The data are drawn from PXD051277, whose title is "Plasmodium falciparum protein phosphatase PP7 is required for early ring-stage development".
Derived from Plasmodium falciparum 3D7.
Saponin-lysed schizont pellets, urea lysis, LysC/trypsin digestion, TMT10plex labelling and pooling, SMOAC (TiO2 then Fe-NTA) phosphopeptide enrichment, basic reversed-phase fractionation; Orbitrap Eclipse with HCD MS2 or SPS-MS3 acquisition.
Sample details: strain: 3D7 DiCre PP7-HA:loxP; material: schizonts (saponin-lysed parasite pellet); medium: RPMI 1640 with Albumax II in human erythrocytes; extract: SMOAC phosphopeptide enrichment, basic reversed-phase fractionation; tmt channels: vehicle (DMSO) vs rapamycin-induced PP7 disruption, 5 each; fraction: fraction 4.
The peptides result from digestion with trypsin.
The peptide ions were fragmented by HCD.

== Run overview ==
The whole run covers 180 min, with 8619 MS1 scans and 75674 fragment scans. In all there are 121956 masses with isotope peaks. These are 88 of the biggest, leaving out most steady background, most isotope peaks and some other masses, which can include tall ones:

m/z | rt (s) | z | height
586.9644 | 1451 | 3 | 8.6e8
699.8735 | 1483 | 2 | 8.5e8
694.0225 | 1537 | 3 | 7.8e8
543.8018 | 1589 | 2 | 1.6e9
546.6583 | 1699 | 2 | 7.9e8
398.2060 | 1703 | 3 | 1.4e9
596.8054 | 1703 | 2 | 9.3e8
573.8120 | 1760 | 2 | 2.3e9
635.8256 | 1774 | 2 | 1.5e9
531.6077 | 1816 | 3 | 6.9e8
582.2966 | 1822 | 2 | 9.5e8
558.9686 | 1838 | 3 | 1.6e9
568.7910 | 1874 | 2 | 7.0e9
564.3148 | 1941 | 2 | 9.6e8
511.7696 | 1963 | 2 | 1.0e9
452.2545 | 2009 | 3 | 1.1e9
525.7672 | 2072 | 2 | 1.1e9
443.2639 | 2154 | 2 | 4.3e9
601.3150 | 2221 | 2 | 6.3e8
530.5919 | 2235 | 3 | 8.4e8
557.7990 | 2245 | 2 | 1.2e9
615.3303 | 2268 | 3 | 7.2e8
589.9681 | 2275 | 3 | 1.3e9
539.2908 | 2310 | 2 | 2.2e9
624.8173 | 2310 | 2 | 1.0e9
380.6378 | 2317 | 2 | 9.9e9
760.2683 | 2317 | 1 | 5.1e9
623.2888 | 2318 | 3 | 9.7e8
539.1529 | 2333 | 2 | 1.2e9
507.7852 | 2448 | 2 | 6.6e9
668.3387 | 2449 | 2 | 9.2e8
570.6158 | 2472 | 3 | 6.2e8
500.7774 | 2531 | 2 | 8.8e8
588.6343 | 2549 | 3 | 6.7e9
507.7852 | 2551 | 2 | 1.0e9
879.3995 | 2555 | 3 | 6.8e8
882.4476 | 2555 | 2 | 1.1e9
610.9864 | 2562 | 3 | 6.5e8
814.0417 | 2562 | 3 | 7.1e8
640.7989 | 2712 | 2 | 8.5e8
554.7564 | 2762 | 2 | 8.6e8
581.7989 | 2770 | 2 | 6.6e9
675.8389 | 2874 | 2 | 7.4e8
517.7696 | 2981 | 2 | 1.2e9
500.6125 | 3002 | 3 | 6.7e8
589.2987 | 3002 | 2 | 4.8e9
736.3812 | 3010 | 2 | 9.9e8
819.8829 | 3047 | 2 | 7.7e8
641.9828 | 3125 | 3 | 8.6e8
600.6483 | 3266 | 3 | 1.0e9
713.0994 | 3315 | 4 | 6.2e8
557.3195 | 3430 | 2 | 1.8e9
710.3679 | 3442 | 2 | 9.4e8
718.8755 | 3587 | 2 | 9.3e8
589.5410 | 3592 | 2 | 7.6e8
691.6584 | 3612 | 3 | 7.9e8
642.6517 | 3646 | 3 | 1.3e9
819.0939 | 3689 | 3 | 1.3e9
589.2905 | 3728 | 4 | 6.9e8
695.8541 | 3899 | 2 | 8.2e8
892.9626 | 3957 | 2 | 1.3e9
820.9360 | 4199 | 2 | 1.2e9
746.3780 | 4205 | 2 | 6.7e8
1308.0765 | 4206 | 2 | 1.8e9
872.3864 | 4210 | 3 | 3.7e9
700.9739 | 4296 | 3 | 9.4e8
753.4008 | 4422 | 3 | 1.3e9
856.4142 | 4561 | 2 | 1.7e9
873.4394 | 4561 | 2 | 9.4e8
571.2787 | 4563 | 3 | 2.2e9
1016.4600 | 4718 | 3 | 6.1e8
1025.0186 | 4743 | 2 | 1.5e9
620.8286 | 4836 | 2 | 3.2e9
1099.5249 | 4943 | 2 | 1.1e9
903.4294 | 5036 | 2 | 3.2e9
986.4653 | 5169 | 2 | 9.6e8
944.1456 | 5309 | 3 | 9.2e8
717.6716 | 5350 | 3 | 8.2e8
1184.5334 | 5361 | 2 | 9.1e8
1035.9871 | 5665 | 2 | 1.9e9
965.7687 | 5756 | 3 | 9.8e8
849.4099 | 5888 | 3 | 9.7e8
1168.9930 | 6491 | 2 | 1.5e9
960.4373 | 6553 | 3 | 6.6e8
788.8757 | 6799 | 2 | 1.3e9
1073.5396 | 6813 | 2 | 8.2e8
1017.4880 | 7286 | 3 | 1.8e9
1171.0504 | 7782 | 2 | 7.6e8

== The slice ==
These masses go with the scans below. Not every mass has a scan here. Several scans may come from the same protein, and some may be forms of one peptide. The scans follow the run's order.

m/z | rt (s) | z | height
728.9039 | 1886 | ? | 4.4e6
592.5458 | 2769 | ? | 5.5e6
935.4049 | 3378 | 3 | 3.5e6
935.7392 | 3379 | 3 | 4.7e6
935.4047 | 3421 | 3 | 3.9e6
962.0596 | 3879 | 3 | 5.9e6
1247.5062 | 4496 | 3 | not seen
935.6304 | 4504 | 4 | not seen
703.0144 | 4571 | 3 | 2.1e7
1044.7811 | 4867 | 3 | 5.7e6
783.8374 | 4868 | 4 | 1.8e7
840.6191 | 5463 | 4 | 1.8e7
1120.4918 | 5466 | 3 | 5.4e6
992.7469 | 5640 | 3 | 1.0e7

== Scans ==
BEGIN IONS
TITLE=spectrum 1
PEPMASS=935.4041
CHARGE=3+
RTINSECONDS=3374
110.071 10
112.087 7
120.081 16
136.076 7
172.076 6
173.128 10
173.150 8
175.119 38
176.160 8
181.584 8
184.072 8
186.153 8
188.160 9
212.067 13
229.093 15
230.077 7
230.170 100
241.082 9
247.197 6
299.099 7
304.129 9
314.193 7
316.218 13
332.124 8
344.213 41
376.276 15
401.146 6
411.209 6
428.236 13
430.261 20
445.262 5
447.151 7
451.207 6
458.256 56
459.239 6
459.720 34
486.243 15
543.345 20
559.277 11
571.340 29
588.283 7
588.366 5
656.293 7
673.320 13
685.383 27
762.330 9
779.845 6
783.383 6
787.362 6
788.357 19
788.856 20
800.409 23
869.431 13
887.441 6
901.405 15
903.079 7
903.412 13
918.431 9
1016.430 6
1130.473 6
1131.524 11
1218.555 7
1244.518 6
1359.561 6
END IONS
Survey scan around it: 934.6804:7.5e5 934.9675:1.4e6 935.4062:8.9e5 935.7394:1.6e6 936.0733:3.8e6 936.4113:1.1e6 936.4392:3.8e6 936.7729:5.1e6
Peptide matches:
- [TMT6plex]-NNLNDS[Phospho]FDSLNNNDNNNMNRR (0.90)
- [TMT6plex]-NNLNDSFDS[Phospho]LNNNDNNNMNRR (0.05)
From: GYF domain-containing protein (PF3D7_0604500, C6KSP3)
Ion assignments under the best match: 175.12: y1, 445.26: y3, 918.43: y7, 459.72: y7++, 788.36: y13++, 344.21: b1, 458.26: b2, 571.34: b3, 685.38: b4, 800.41: b5, 314.19: y2-NH3, 428.24: y3-NH3, 559.28: y4-NH3, 673.32: y5-NH3, 787.36: y6-NH3, 901.41: y7-NH3, 451.21: y7-NH3++, 1016.43: y8-NH3, 1130.47: y9-NH3, 1244.52: y10-NH3, 779.85: y13-NH3++, 783.38: b5-NH3, 869.43: b6-H3PO4, 1131.52: b8-H3PO4, 1218.56: b9-H3PO4, 316.22: a1, 430.26: a2, 543.35: a3, 229.09: internal NN, 230.08: internal ND, 112.09: imm R-NH3, 120.08: imm F, 230.17: tag ion, 788.86: y13++ M+1

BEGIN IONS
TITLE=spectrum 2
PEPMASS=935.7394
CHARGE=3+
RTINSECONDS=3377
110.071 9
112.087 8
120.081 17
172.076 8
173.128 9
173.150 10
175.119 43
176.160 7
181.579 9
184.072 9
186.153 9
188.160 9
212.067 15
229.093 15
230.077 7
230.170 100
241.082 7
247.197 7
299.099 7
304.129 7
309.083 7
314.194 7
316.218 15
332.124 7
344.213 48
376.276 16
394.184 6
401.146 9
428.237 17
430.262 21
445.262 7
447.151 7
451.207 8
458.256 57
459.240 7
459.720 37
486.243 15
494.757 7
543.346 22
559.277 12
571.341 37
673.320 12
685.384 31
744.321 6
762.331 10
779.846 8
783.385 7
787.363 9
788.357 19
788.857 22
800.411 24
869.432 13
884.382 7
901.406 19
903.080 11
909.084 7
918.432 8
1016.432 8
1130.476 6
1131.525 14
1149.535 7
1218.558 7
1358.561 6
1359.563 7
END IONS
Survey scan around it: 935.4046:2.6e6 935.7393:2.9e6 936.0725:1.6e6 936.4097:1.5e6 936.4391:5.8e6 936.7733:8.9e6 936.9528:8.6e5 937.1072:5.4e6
Peptide matches:
- [TMT6plex]-NNLNDS[Phospho]FDSLNNNDNNNMNRR picked at isotope +1 (0.98)
From: GYF domain-containing protein (PF3D7_0604500, C6KSP3)
Ion assignments: 175.12: y1, 445.26: y3, 918.43: y7, 459.72: y7++, 788.36: y13++, 344.21: b1, 458.26: b2, 571.34: b3, 685.38: b4, 800.41: b5, 314.19: y2-NH3, 428.24: y3-NH3, 559.28: y4-NH3, 673.32: y5-NH3, 787.36: y6-NH3, 394.18: y6-NH3++, 901.41: y7-NH3, 451.21: y7-NH3++, 1016.43: y8-NH3, 1130.48: y9-NH3, 1358.56: y11-NH3, 779.85: y13-NH3++, 783.39: b5-NH3, 869.43: b6-H3PO4, 1131.53: b8-H3PO4, 1218.56: b9-H3PO4, 316.22: a1, 430.26: a2, 543.35: a3, 229.09: internal NN, 230.08: internal ND, 112.09: imm R-NH3, 120.08: imm F, 230.17: tag ion, 788.86: y13++ M+1, 1359.56: y11-NH3 M+1

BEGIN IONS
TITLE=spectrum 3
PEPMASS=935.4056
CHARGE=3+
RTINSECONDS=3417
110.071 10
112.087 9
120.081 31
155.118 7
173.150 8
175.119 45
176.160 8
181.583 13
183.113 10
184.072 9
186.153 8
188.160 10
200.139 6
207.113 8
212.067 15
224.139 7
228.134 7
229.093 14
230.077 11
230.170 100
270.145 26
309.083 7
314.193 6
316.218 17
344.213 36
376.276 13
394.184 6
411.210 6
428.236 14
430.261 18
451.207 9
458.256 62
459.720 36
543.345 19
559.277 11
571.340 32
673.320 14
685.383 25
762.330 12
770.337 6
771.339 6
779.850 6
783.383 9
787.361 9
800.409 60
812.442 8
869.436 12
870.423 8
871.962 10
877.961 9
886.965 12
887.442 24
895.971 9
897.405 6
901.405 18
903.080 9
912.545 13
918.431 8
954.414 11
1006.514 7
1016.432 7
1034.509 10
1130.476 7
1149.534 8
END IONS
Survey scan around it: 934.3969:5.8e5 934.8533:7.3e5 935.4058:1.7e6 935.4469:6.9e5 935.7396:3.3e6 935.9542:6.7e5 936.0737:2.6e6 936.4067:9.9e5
The same precursor as scan 1. A modification may sit on another residue here, which would move the fragments between the two sites. Recurring here: scan 1's b1, b2, b3, b4, b5, y1, y7 and y7++.
Peptide matches:
- [TMT6plex]-NNLNDSFDS[Phospho]LNNNDNNNMNRR (0.99)
From: GYF domain-containing protein (PF3D7_0604500, C6KSP3)
Ion assignments: 175.12: y1, 918.43: y7, 459.72: y7++, 344.21: b1, 458.26: b2, 571.34: b3, 685.38: b4, 800.41: b5, 887.44: b6, 1034.51: b7, 1149.53: b8, 314.19: y2-NH3, 428.24: y3-NH3, 559.28: y4-NH3, 673.32: y5-NH3, 787.36: y6-NH3, 394.18: y6-NH3++, 901.41: y7-NH3, 451.21: y7-NH3++, 1016.43: y8-NH3, 1130.48: y9-NH3, 783.38: b5-NH3, 869.44: b6-H2O, 870.42: b6-NH3, 316.22: a1, 430.26: a2, 543.35: a3, 1006.51: a7, 200.14: internal NL-CO, 228.13: internal NL, 229.09: internal NN, 230.08: internal ND, 112.09: imm R-NH3, 120.08: imm F, 230.17: tag ion

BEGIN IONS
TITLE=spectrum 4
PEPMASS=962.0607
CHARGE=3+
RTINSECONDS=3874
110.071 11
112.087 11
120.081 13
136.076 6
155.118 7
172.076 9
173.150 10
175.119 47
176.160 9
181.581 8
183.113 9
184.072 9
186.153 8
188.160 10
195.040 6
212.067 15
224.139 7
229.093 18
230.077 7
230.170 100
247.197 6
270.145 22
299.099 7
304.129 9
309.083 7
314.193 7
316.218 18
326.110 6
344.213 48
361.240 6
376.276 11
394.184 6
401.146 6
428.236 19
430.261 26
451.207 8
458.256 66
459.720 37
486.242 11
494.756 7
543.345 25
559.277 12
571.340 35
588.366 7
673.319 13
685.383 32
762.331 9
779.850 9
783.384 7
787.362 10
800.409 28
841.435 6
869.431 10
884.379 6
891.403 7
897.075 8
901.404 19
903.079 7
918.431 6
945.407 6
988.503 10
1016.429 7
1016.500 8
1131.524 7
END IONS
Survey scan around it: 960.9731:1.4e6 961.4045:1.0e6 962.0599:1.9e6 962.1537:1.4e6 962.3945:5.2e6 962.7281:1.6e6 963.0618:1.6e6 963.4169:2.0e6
Relative to scan 3, the neutral mass is about 79.97 Da heavier. The peaks in common include scan 3's b1, b2, b3, b4, b5, y1, y7 and y7++.
Peptide matches:
- [TMT6plex]-NNLNDS[Phospho]FDS[Phospho]LNNNDNNNMNRR (0.99)
From: GYF domain-containing protein (PF3D7_0604500, C6KSP3)
Ion assignments: 175.12: y1, 918.43: y7, 459.72: y7++, 344.21: b1, 458.26: b2, 571.34: b3, 685.38: b4, 800.41: b5, 314.19: y2-NH3, 428.24: y3-NH3, 559.28: y4-NH3, 673.32: y5-NH3, 787.36: y6-NH3, 394.18: y6-NH3++, 901.40: y7-NH3, 451.21: y7-NH3++, 1016.43: y8-NH3, 783.38: b5-NH3, 869.43: b6-H3PO4, 1016.50: b7-H3PO4, 1131.52: b8-H3PO4, 316.22: a1, 430.26: a2, 543.35: a3, 229.09: internal NN, 230.08: internal ND, 112.09: imm R-NH3, 120.08: imm F, 230.17: tag ion

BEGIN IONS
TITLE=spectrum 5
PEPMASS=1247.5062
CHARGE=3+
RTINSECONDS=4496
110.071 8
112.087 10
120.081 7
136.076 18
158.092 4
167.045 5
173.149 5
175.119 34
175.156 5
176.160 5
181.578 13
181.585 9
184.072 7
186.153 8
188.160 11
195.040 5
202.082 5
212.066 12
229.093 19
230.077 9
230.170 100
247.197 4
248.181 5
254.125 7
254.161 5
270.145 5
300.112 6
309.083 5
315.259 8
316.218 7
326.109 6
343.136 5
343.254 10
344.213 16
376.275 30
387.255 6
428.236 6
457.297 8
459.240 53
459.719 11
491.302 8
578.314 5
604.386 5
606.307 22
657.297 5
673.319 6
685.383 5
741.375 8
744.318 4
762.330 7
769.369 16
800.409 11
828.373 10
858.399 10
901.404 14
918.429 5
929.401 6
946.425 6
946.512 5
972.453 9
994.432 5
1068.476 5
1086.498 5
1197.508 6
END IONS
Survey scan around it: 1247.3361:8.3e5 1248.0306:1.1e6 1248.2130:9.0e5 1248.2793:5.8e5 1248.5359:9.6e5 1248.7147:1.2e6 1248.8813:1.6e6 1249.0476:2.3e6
Peptide matches:
- [TMT6plex]-NDFYC[Carbamidomethyl]RNNLNDS[Phospho]FDS[Phospho]LNNNDNNNMNRR picked at isotope +1 (0.90)
From: GYF domain-containing protein (PF3D7_0604500, C6KSP3)
Ion assignments: 175.12: y1, 918.43: y7, 459.72: y7++, 344.21: b1, 459.24: b2, 606.31: b3, 769.37: b4, 929.40: b5, 657.30: b8++, 828.37: b11++, 158.09: y1-NH3, 428.24: y3-NH3, 673.32: y5-NH3, 901.40: y7-NH3, 1068.48: b6-NH3, 316.22: a1, 578.31: a3, 741.38: a4, 343.14: internal NNN, 112.09: imm R-NH3, 120.08: imm F, 136.08: imm Y, 230.17: tag ion

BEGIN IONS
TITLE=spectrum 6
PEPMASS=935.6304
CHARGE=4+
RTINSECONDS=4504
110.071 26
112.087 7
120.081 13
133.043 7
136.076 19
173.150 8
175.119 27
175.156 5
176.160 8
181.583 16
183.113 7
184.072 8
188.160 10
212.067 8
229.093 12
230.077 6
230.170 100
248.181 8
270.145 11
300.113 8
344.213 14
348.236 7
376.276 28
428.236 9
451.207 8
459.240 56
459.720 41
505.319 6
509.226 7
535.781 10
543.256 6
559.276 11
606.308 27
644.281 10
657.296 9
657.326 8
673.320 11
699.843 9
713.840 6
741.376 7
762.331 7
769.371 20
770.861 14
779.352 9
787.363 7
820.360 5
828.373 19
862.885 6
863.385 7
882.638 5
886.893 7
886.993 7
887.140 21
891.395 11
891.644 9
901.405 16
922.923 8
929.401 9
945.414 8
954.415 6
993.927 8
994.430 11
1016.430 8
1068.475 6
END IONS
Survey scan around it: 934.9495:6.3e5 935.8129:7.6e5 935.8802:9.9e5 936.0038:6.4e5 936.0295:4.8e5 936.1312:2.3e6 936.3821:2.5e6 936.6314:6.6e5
Relative to scan 4, the neutral mass is about 855.33 Da heavier. The peaks in common include that scan's b1, y1 and y7++.
Peptide matches:
- [TMT6plex]-NDFYC[Carbamidomethyl]RNNLNDS[Phospho]FDS[Phospho]LNNNDNNNMNRR (0.99)
From: GYF domain-containing protein (PF3D7_0604500, C6KSP3)
Ion assignments: 175.12: y1, 459.72: y7++, 344.21: b1, 459.24: b2, 606.31: b3, 769.37: b4, 929.40: b5, 543.26: b6++, 657.30: b8++, 713.84: b9++, 770.86: b10++, 828.37: b11++, 428.24: y3-NH3, 559.28: y4-NH3, 673.32: y5-NH3, 787.36: y6-NH3, 901.41: y7-NH3, 451.21: y7-NH3++, 1016.43: y8-NH3, 779.35: y13-H3PO4++, 1068.48: b6-NH3, 862.89: b12-H3PO4++, 993.93: b14-H3PO4++, 741.38: a4, 229.09: internal NN, 230.08: internal ND, 112.09: imm R-NH3, 120.08: imm F, 133.04: imm C(cam), 136.08: imm Y, 230.17: tag ion, 863.39: b12-H3PO4++ M+1, 994.43: b14-H3PO4++ M+1

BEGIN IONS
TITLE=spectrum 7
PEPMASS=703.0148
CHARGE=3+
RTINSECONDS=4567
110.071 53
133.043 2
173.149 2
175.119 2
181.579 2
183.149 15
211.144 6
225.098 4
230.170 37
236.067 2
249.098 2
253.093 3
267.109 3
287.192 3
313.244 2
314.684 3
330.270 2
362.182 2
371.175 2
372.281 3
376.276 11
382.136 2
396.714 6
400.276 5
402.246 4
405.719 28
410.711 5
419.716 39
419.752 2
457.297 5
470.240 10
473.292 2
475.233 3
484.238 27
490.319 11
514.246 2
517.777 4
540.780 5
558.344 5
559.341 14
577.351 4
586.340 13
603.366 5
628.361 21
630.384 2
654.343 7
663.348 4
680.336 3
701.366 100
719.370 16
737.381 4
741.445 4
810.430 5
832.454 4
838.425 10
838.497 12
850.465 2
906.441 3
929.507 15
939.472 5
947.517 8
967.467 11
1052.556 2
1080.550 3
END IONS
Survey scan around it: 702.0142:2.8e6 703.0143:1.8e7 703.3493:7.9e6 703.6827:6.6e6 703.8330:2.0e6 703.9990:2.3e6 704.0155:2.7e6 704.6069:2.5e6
Peptide matches:
- [TMT6plex]-GLGEDHELPLC[Carbamidomethyl]S[Phospho]NK[TMT6plex] (0.99)
From: GYF domain-containing protein (PF3D7_0604500, C6KSP3)
Ion assignments: 376.28: y1, 490.32: y2, 514.25: y6++, 287.19: b1, 400.28: b2, 457.30: b3, 586.34: b4, 701.37: b5, 838.43: b6, 419.72: b6++, 967.47: b7, 484.24: b7++, 1080.55: b8, 540.78: b8++, 473.29: y2-NH3, 559.34: y3-H3PO4, 719.37: y4-H3PO4, 832.45: y5-H3PO4, 929.51: y6-H3PO4, 410.71: b6-H2O++, 475.23: b7-H2O++, 372.28: a2, 558.34: a4, 810.43: a6, 939.47: a7, 1052.56: a8, 183.15: internal LP-CO, 211.14: internal LP, 225.10: internal DH-CO, 249.10: internal HE-H2O, 253.09: internal DH, 267.11: internal HE, 371.18: internal PLC[Carbamidomethyl], 382.14: internal EDH, 110.07: imm H, 133.04: imm C(cam), 230.17: tag ion

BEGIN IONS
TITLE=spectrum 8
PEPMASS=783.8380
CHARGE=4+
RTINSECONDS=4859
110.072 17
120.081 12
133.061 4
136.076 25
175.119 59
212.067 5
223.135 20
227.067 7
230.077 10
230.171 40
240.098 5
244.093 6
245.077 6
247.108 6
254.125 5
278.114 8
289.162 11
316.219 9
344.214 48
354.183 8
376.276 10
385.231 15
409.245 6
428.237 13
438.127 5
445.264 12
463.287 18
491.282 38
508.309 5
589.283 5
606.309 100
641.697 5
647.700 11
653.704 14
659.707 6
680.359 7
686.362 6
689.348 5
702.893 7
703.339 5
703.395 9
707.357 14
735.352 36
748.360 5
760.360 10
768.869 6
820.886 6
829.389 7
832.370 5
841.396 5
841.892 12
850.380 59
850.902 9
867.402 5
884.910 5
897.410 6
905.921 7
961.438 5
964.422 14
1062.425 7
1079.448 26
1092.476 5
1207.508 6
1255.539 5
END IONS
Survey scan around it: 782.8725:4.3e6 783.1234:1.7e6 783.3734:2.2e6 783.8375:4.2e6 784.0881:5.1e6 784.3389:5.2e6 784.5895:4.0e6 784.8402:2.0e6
Peptide matches:
- [TMT6plex]-NFDEDNDQQYNVS[Phospho]FERDFDNRR (0.95)
From: GYF domain-containing protein (PF3D7_0604500, C6KSP3)
Ion assignments: 175.12: y1, 445.26: y3, 223.14: y3++, 707.36: y5, 354.18: y5++, 344.21: b1, 491.28: b2, 606.31: b3, 735.35: b4, 850.38: b5, 964.42: b6, 1079.45: b7, 1207.51: b8, 428.24: y3-NH3, 689.35: y5-H2O, 768.87: y12-H3PO4++, 589.28: b3-NH3, 832.37: b5-H2O, 1062.43: b7-NH3, 316.22: a1, 463.29: a2, 227.07: internal DE-H2O, 230.08: internal DN, 244.09: internal DQ, 245.08: internal DE, 278.11: internal YN, 120.08: imm F, 136.08: imm Y, 230.17: tag ion

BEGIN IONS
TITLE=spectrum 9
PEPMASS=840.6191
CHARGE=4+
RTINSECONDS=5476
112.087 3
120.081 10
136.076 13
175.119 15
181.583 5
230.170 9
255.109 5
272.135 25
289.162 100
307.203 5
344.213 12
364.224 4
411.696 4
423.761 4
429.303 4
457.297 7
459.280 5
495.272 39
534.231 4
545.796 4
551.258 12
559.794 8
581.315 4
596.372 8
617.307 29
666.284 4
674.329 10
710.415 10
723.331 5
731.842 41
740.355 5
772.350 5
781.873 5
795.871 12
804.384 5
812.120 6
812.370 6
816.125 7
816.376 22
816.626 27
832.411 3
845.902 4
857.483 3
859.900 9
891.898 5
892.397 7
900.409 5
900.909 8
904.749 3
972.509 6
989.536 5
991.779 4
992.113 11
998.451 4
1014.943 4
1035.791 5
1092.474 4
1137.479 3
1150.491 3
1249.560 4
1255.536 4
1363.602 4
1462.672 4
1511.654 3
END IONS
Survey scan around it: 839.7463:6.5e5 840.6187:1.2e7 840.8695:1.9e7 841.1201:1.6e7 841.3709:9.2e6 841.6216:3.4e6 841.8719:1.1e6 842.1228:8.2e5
Peptide matches:
- [TMT6plex]-NIRNFDEDNDQQYNVS[Phospho]FERDFDNR (0.99)
From: GYF domain-containing protein (PF3D7_0604500, C6KSP3)
Ion assignments: 175.12: y1, 289.16: y2, 551.26: y4, 666.28: y5, 411.70: y6++, 344.21: b1, 457.30: b2, 307.20: b3++, 364.22: b4++, 989.54: b6, 495.27: b6++, 559.79: b7++, 617.31: b8++, 674.33: b9++, 1462.67: b10, 731.84: b10++, 795.87: b11++, 859.90: b12++, 998.45: b14++, 272.14: y2-NH3, 534.23: y4-NH3, 772.35: y12-H3PO4++, 900.41: y14-H3PO4++, 1014.94: y16-H3PO4++, 596.37: b3-NH3, 710.42: b4-NH3, 857.48: b5-NH3, 972.51: b6-NH3, 723.33: b10-NH3++, 429.30: a2, 816.13: precursor-H3PO4++++, 112.09: imm R-NH3, 120.08: imm F, 136.08: imm Y, 230.17: tag ion, 816.38: precursor-H3PO4++++ M+1, 816.63: precursor-H3PO4++++ M+2, 900.91: y14-H3PO4++ M+1

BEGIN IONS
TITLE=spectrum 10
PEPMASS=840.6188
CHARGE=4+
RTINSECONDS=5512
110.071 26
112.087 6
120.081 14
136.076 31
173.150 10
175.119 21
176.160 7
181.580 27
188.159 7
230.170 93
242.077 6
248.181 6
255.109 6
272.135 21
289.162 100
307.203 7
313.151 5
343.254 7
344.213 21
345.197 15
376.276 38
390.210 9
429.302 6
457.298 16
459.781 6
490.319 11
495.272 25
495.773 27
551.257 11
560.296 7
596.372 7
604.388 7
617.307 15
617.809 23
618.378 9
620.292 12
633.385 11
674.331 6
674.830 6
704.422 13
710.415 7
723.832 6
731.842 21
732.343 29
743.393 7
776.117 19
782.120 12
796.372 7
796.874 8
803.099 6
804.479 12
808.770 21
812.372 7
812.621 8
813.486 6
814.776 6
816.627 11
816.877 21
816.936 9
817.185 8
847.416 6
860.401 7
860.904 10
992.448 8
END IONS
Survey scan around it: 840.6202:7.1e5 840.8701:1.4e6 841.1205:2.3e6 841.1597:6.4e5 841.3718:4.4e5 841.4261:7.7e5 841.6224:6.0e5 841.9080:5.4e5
Same precursor as scan 9. A modification may sit on another residue here, which would move the fragments between the two sites. Shared peaks include scan 9's b3++, b6++, b8++, b9++, b10++, y1, y2 and y4.
Peptide matches:
- [TMT6plex]-NIRNFDEDNDQQY[Phospho]NVSFERDFDNR (0.55)
- [TMT6plex]-NIRNFDEDNDQQYNVS[Phospho]FERDFDNR (0.35)
From: GYF domain-containing protein (PF3D7_0604500, C6KSP3)
Ion assignments under the best match: 175.12: y1, 289.16: y2, 551.26: y4, 344.21: b1, 457.30: b2, 307.20: b3++, 495.27: b6++, 617.31: b8++, 674.33: b9++, 731.84: b10++, 272.14: y2-NH3, 596.37: b3-NH3, 710.42: b4-NH3, 429.30: a2, 112.09: imm R-NH3, 120.08: imm F, 136.08: imm Y, 230.17: tag ion, 495.77: b6++ M+1, 674.83: b9++ M+1, 732.34: b10++ M+1

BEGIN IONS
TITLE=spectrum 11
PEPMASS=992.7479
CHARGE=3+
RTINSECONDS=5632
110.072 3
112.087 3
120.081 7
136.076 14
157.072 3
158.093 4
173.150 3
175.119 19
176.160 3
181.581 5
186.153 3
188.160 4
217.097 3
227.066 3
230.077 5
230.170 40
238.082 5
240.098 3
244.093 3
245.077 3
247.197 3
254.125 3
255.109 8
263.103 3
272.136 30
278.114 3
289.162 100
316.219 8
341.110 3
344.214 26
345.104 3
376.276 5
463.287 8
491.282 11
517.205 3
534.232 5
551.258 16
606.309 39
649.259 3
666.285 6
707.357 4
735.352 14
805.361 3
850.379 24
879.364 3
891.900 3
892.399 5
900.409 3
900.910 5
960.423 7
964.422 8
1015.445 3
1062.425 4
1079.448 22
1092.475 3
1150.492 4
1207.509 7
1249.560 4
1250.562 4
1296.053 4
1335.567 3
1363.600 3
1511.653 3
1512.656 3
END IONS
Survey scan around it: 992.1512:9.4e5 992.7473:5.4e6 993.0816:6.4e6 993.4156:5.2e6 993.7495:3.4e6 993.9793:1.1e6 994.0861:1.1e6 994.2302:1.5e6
Compared with scan 8, the neutral mass is about 156.10 Da lighter. Recurring here: that scan's b2, b3, b4, b5, b6, b7, b8 and y1. Moved by the same mass: that scan's y3 to 289.16 (y2 here), y5 to 551.26 (y4 here).
Peptide matches:
- [TMT6plex]-NFDEDNDQQYNVS[Phospho]FERDFDNR (0.95)
From: GYF domain-containing protein (PF3D7_0604500, C6KSP3)
Ion assignments: 175.12: y1, 289.16: y2, 551.26: y4, 666.29: y5, 344.21: b1, 491.28: b2, 606.31: b3, 735.35: b4, 850.38: b5, 964.42: b6, 1079.45: b7, 1207.51: b8, 1335.57: b9, 158.09: y1-NH3, 272.14: y2-NH3, 534.23: y4-NH3, 649.26: y5-NH3, 805.36: y6-NH3, 900.41: y14-H3PO4++, 1062.43: b7-NH3, 316.22: a1, 463.29: a2, 707.36: a4, 227.07: internal DE-H2O, 230.08: internal DN, 244.09: internal DQ, 245.08: internal DE, 263.10: internal FD, 278.11: internal YN, 345.10: internal DND, 112.09: imm R-NH3, 120.08: imm F, 136.08: imm Y, 230.17: tag ion, 900.91: y14-H3PO4++ M+1

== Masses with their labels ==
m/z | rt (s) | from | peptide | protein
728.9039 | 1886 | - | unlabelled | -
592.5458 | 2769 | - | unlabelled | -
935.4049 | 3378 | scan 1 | [TMT6plex]-NNLNDS[Phospho]FDSLNNNDNNNMNRR (site uncertain) | GYF domain-containing protein (C6KSP3)
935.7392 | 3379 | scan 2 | [TMT6plex]-NNLNDS[Phospho]FDSLNNNDNNNMNRR picked at isotope +1 | GYF domain-containing protein (C6KSP3)
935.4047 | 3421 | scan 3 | [TMT6plex]-NNLNDSFDS[Phospho]LNNNDNNNMNRR | GYF domain-containing protein (C6KSP3)
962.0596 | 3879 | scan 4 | [TMT6plex]-NNLNDS[Phospho]FDS[Phospho]LNNNDNNNMNRR | GYF domain-containing protein (C6KSP3)
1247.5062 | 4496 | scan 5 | [TMT6plex]-NDFYC[Carbamidomethyl]RNNLNDS[Phospho]FDS[Phospho]LNNNDNNNMNRR picked at isotope +1 | GYF domain-containing protein (C6KSP3)
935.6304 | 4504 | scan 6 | [TMT6plex]-NDFYC[Carbamidomethyl]RNNLNDS[Phospho]FDS[Phospho]LNNNDNNNMNRR | GYF domain-containing protein (C6KSP3)
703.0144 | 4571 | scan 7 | [TMT6plex]-GLGEDHELPLC[Carbamidomethyl]S[Phospho]NK[TMT6plex] | GYF domain-containing protein (C6KSP3)
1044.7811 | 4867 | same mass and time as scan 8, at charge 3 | [TMT6plex]-NFDEDNDQQYNVS[Phospho]FERDFDNRR | GYF domain-containing protein (C6KSP3)
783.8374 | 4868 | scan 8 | [TMT6plex]-NFDEDNDQQYNVS[Phospho]FERDFDNRR | GYF domain-containing protein (C6KSP3)
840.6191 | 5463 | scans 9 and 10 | [TMT6plex]-NIRNFDEDNDQQYNVS[Phospho]FERDFDNR | GYF domain-containing protein (C6KSP3)
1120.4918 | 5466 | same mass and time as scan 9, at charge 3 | [TMT6plex]-NIRNFDEDNDQQYNVS[Phospho]FERDFDNR | GYF domain-containing protein (C6KSP3)
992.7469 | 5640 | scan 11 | [TMT6plex]-NFDEDNDQQYNVS[Phospho]FERDFDNR | GYF domain-containing protein (C6KSP3)

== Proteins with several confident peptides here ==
- Scans 1, 2, 3, 4, 5, 6, 7, 8, 9, 10 and 11: 6 peptides of GYF domain-containing protein (PF3D7_0604500, C6KSP3). These scans cover residues 130-143, 152-176 and 218-244 of its 2874 residues.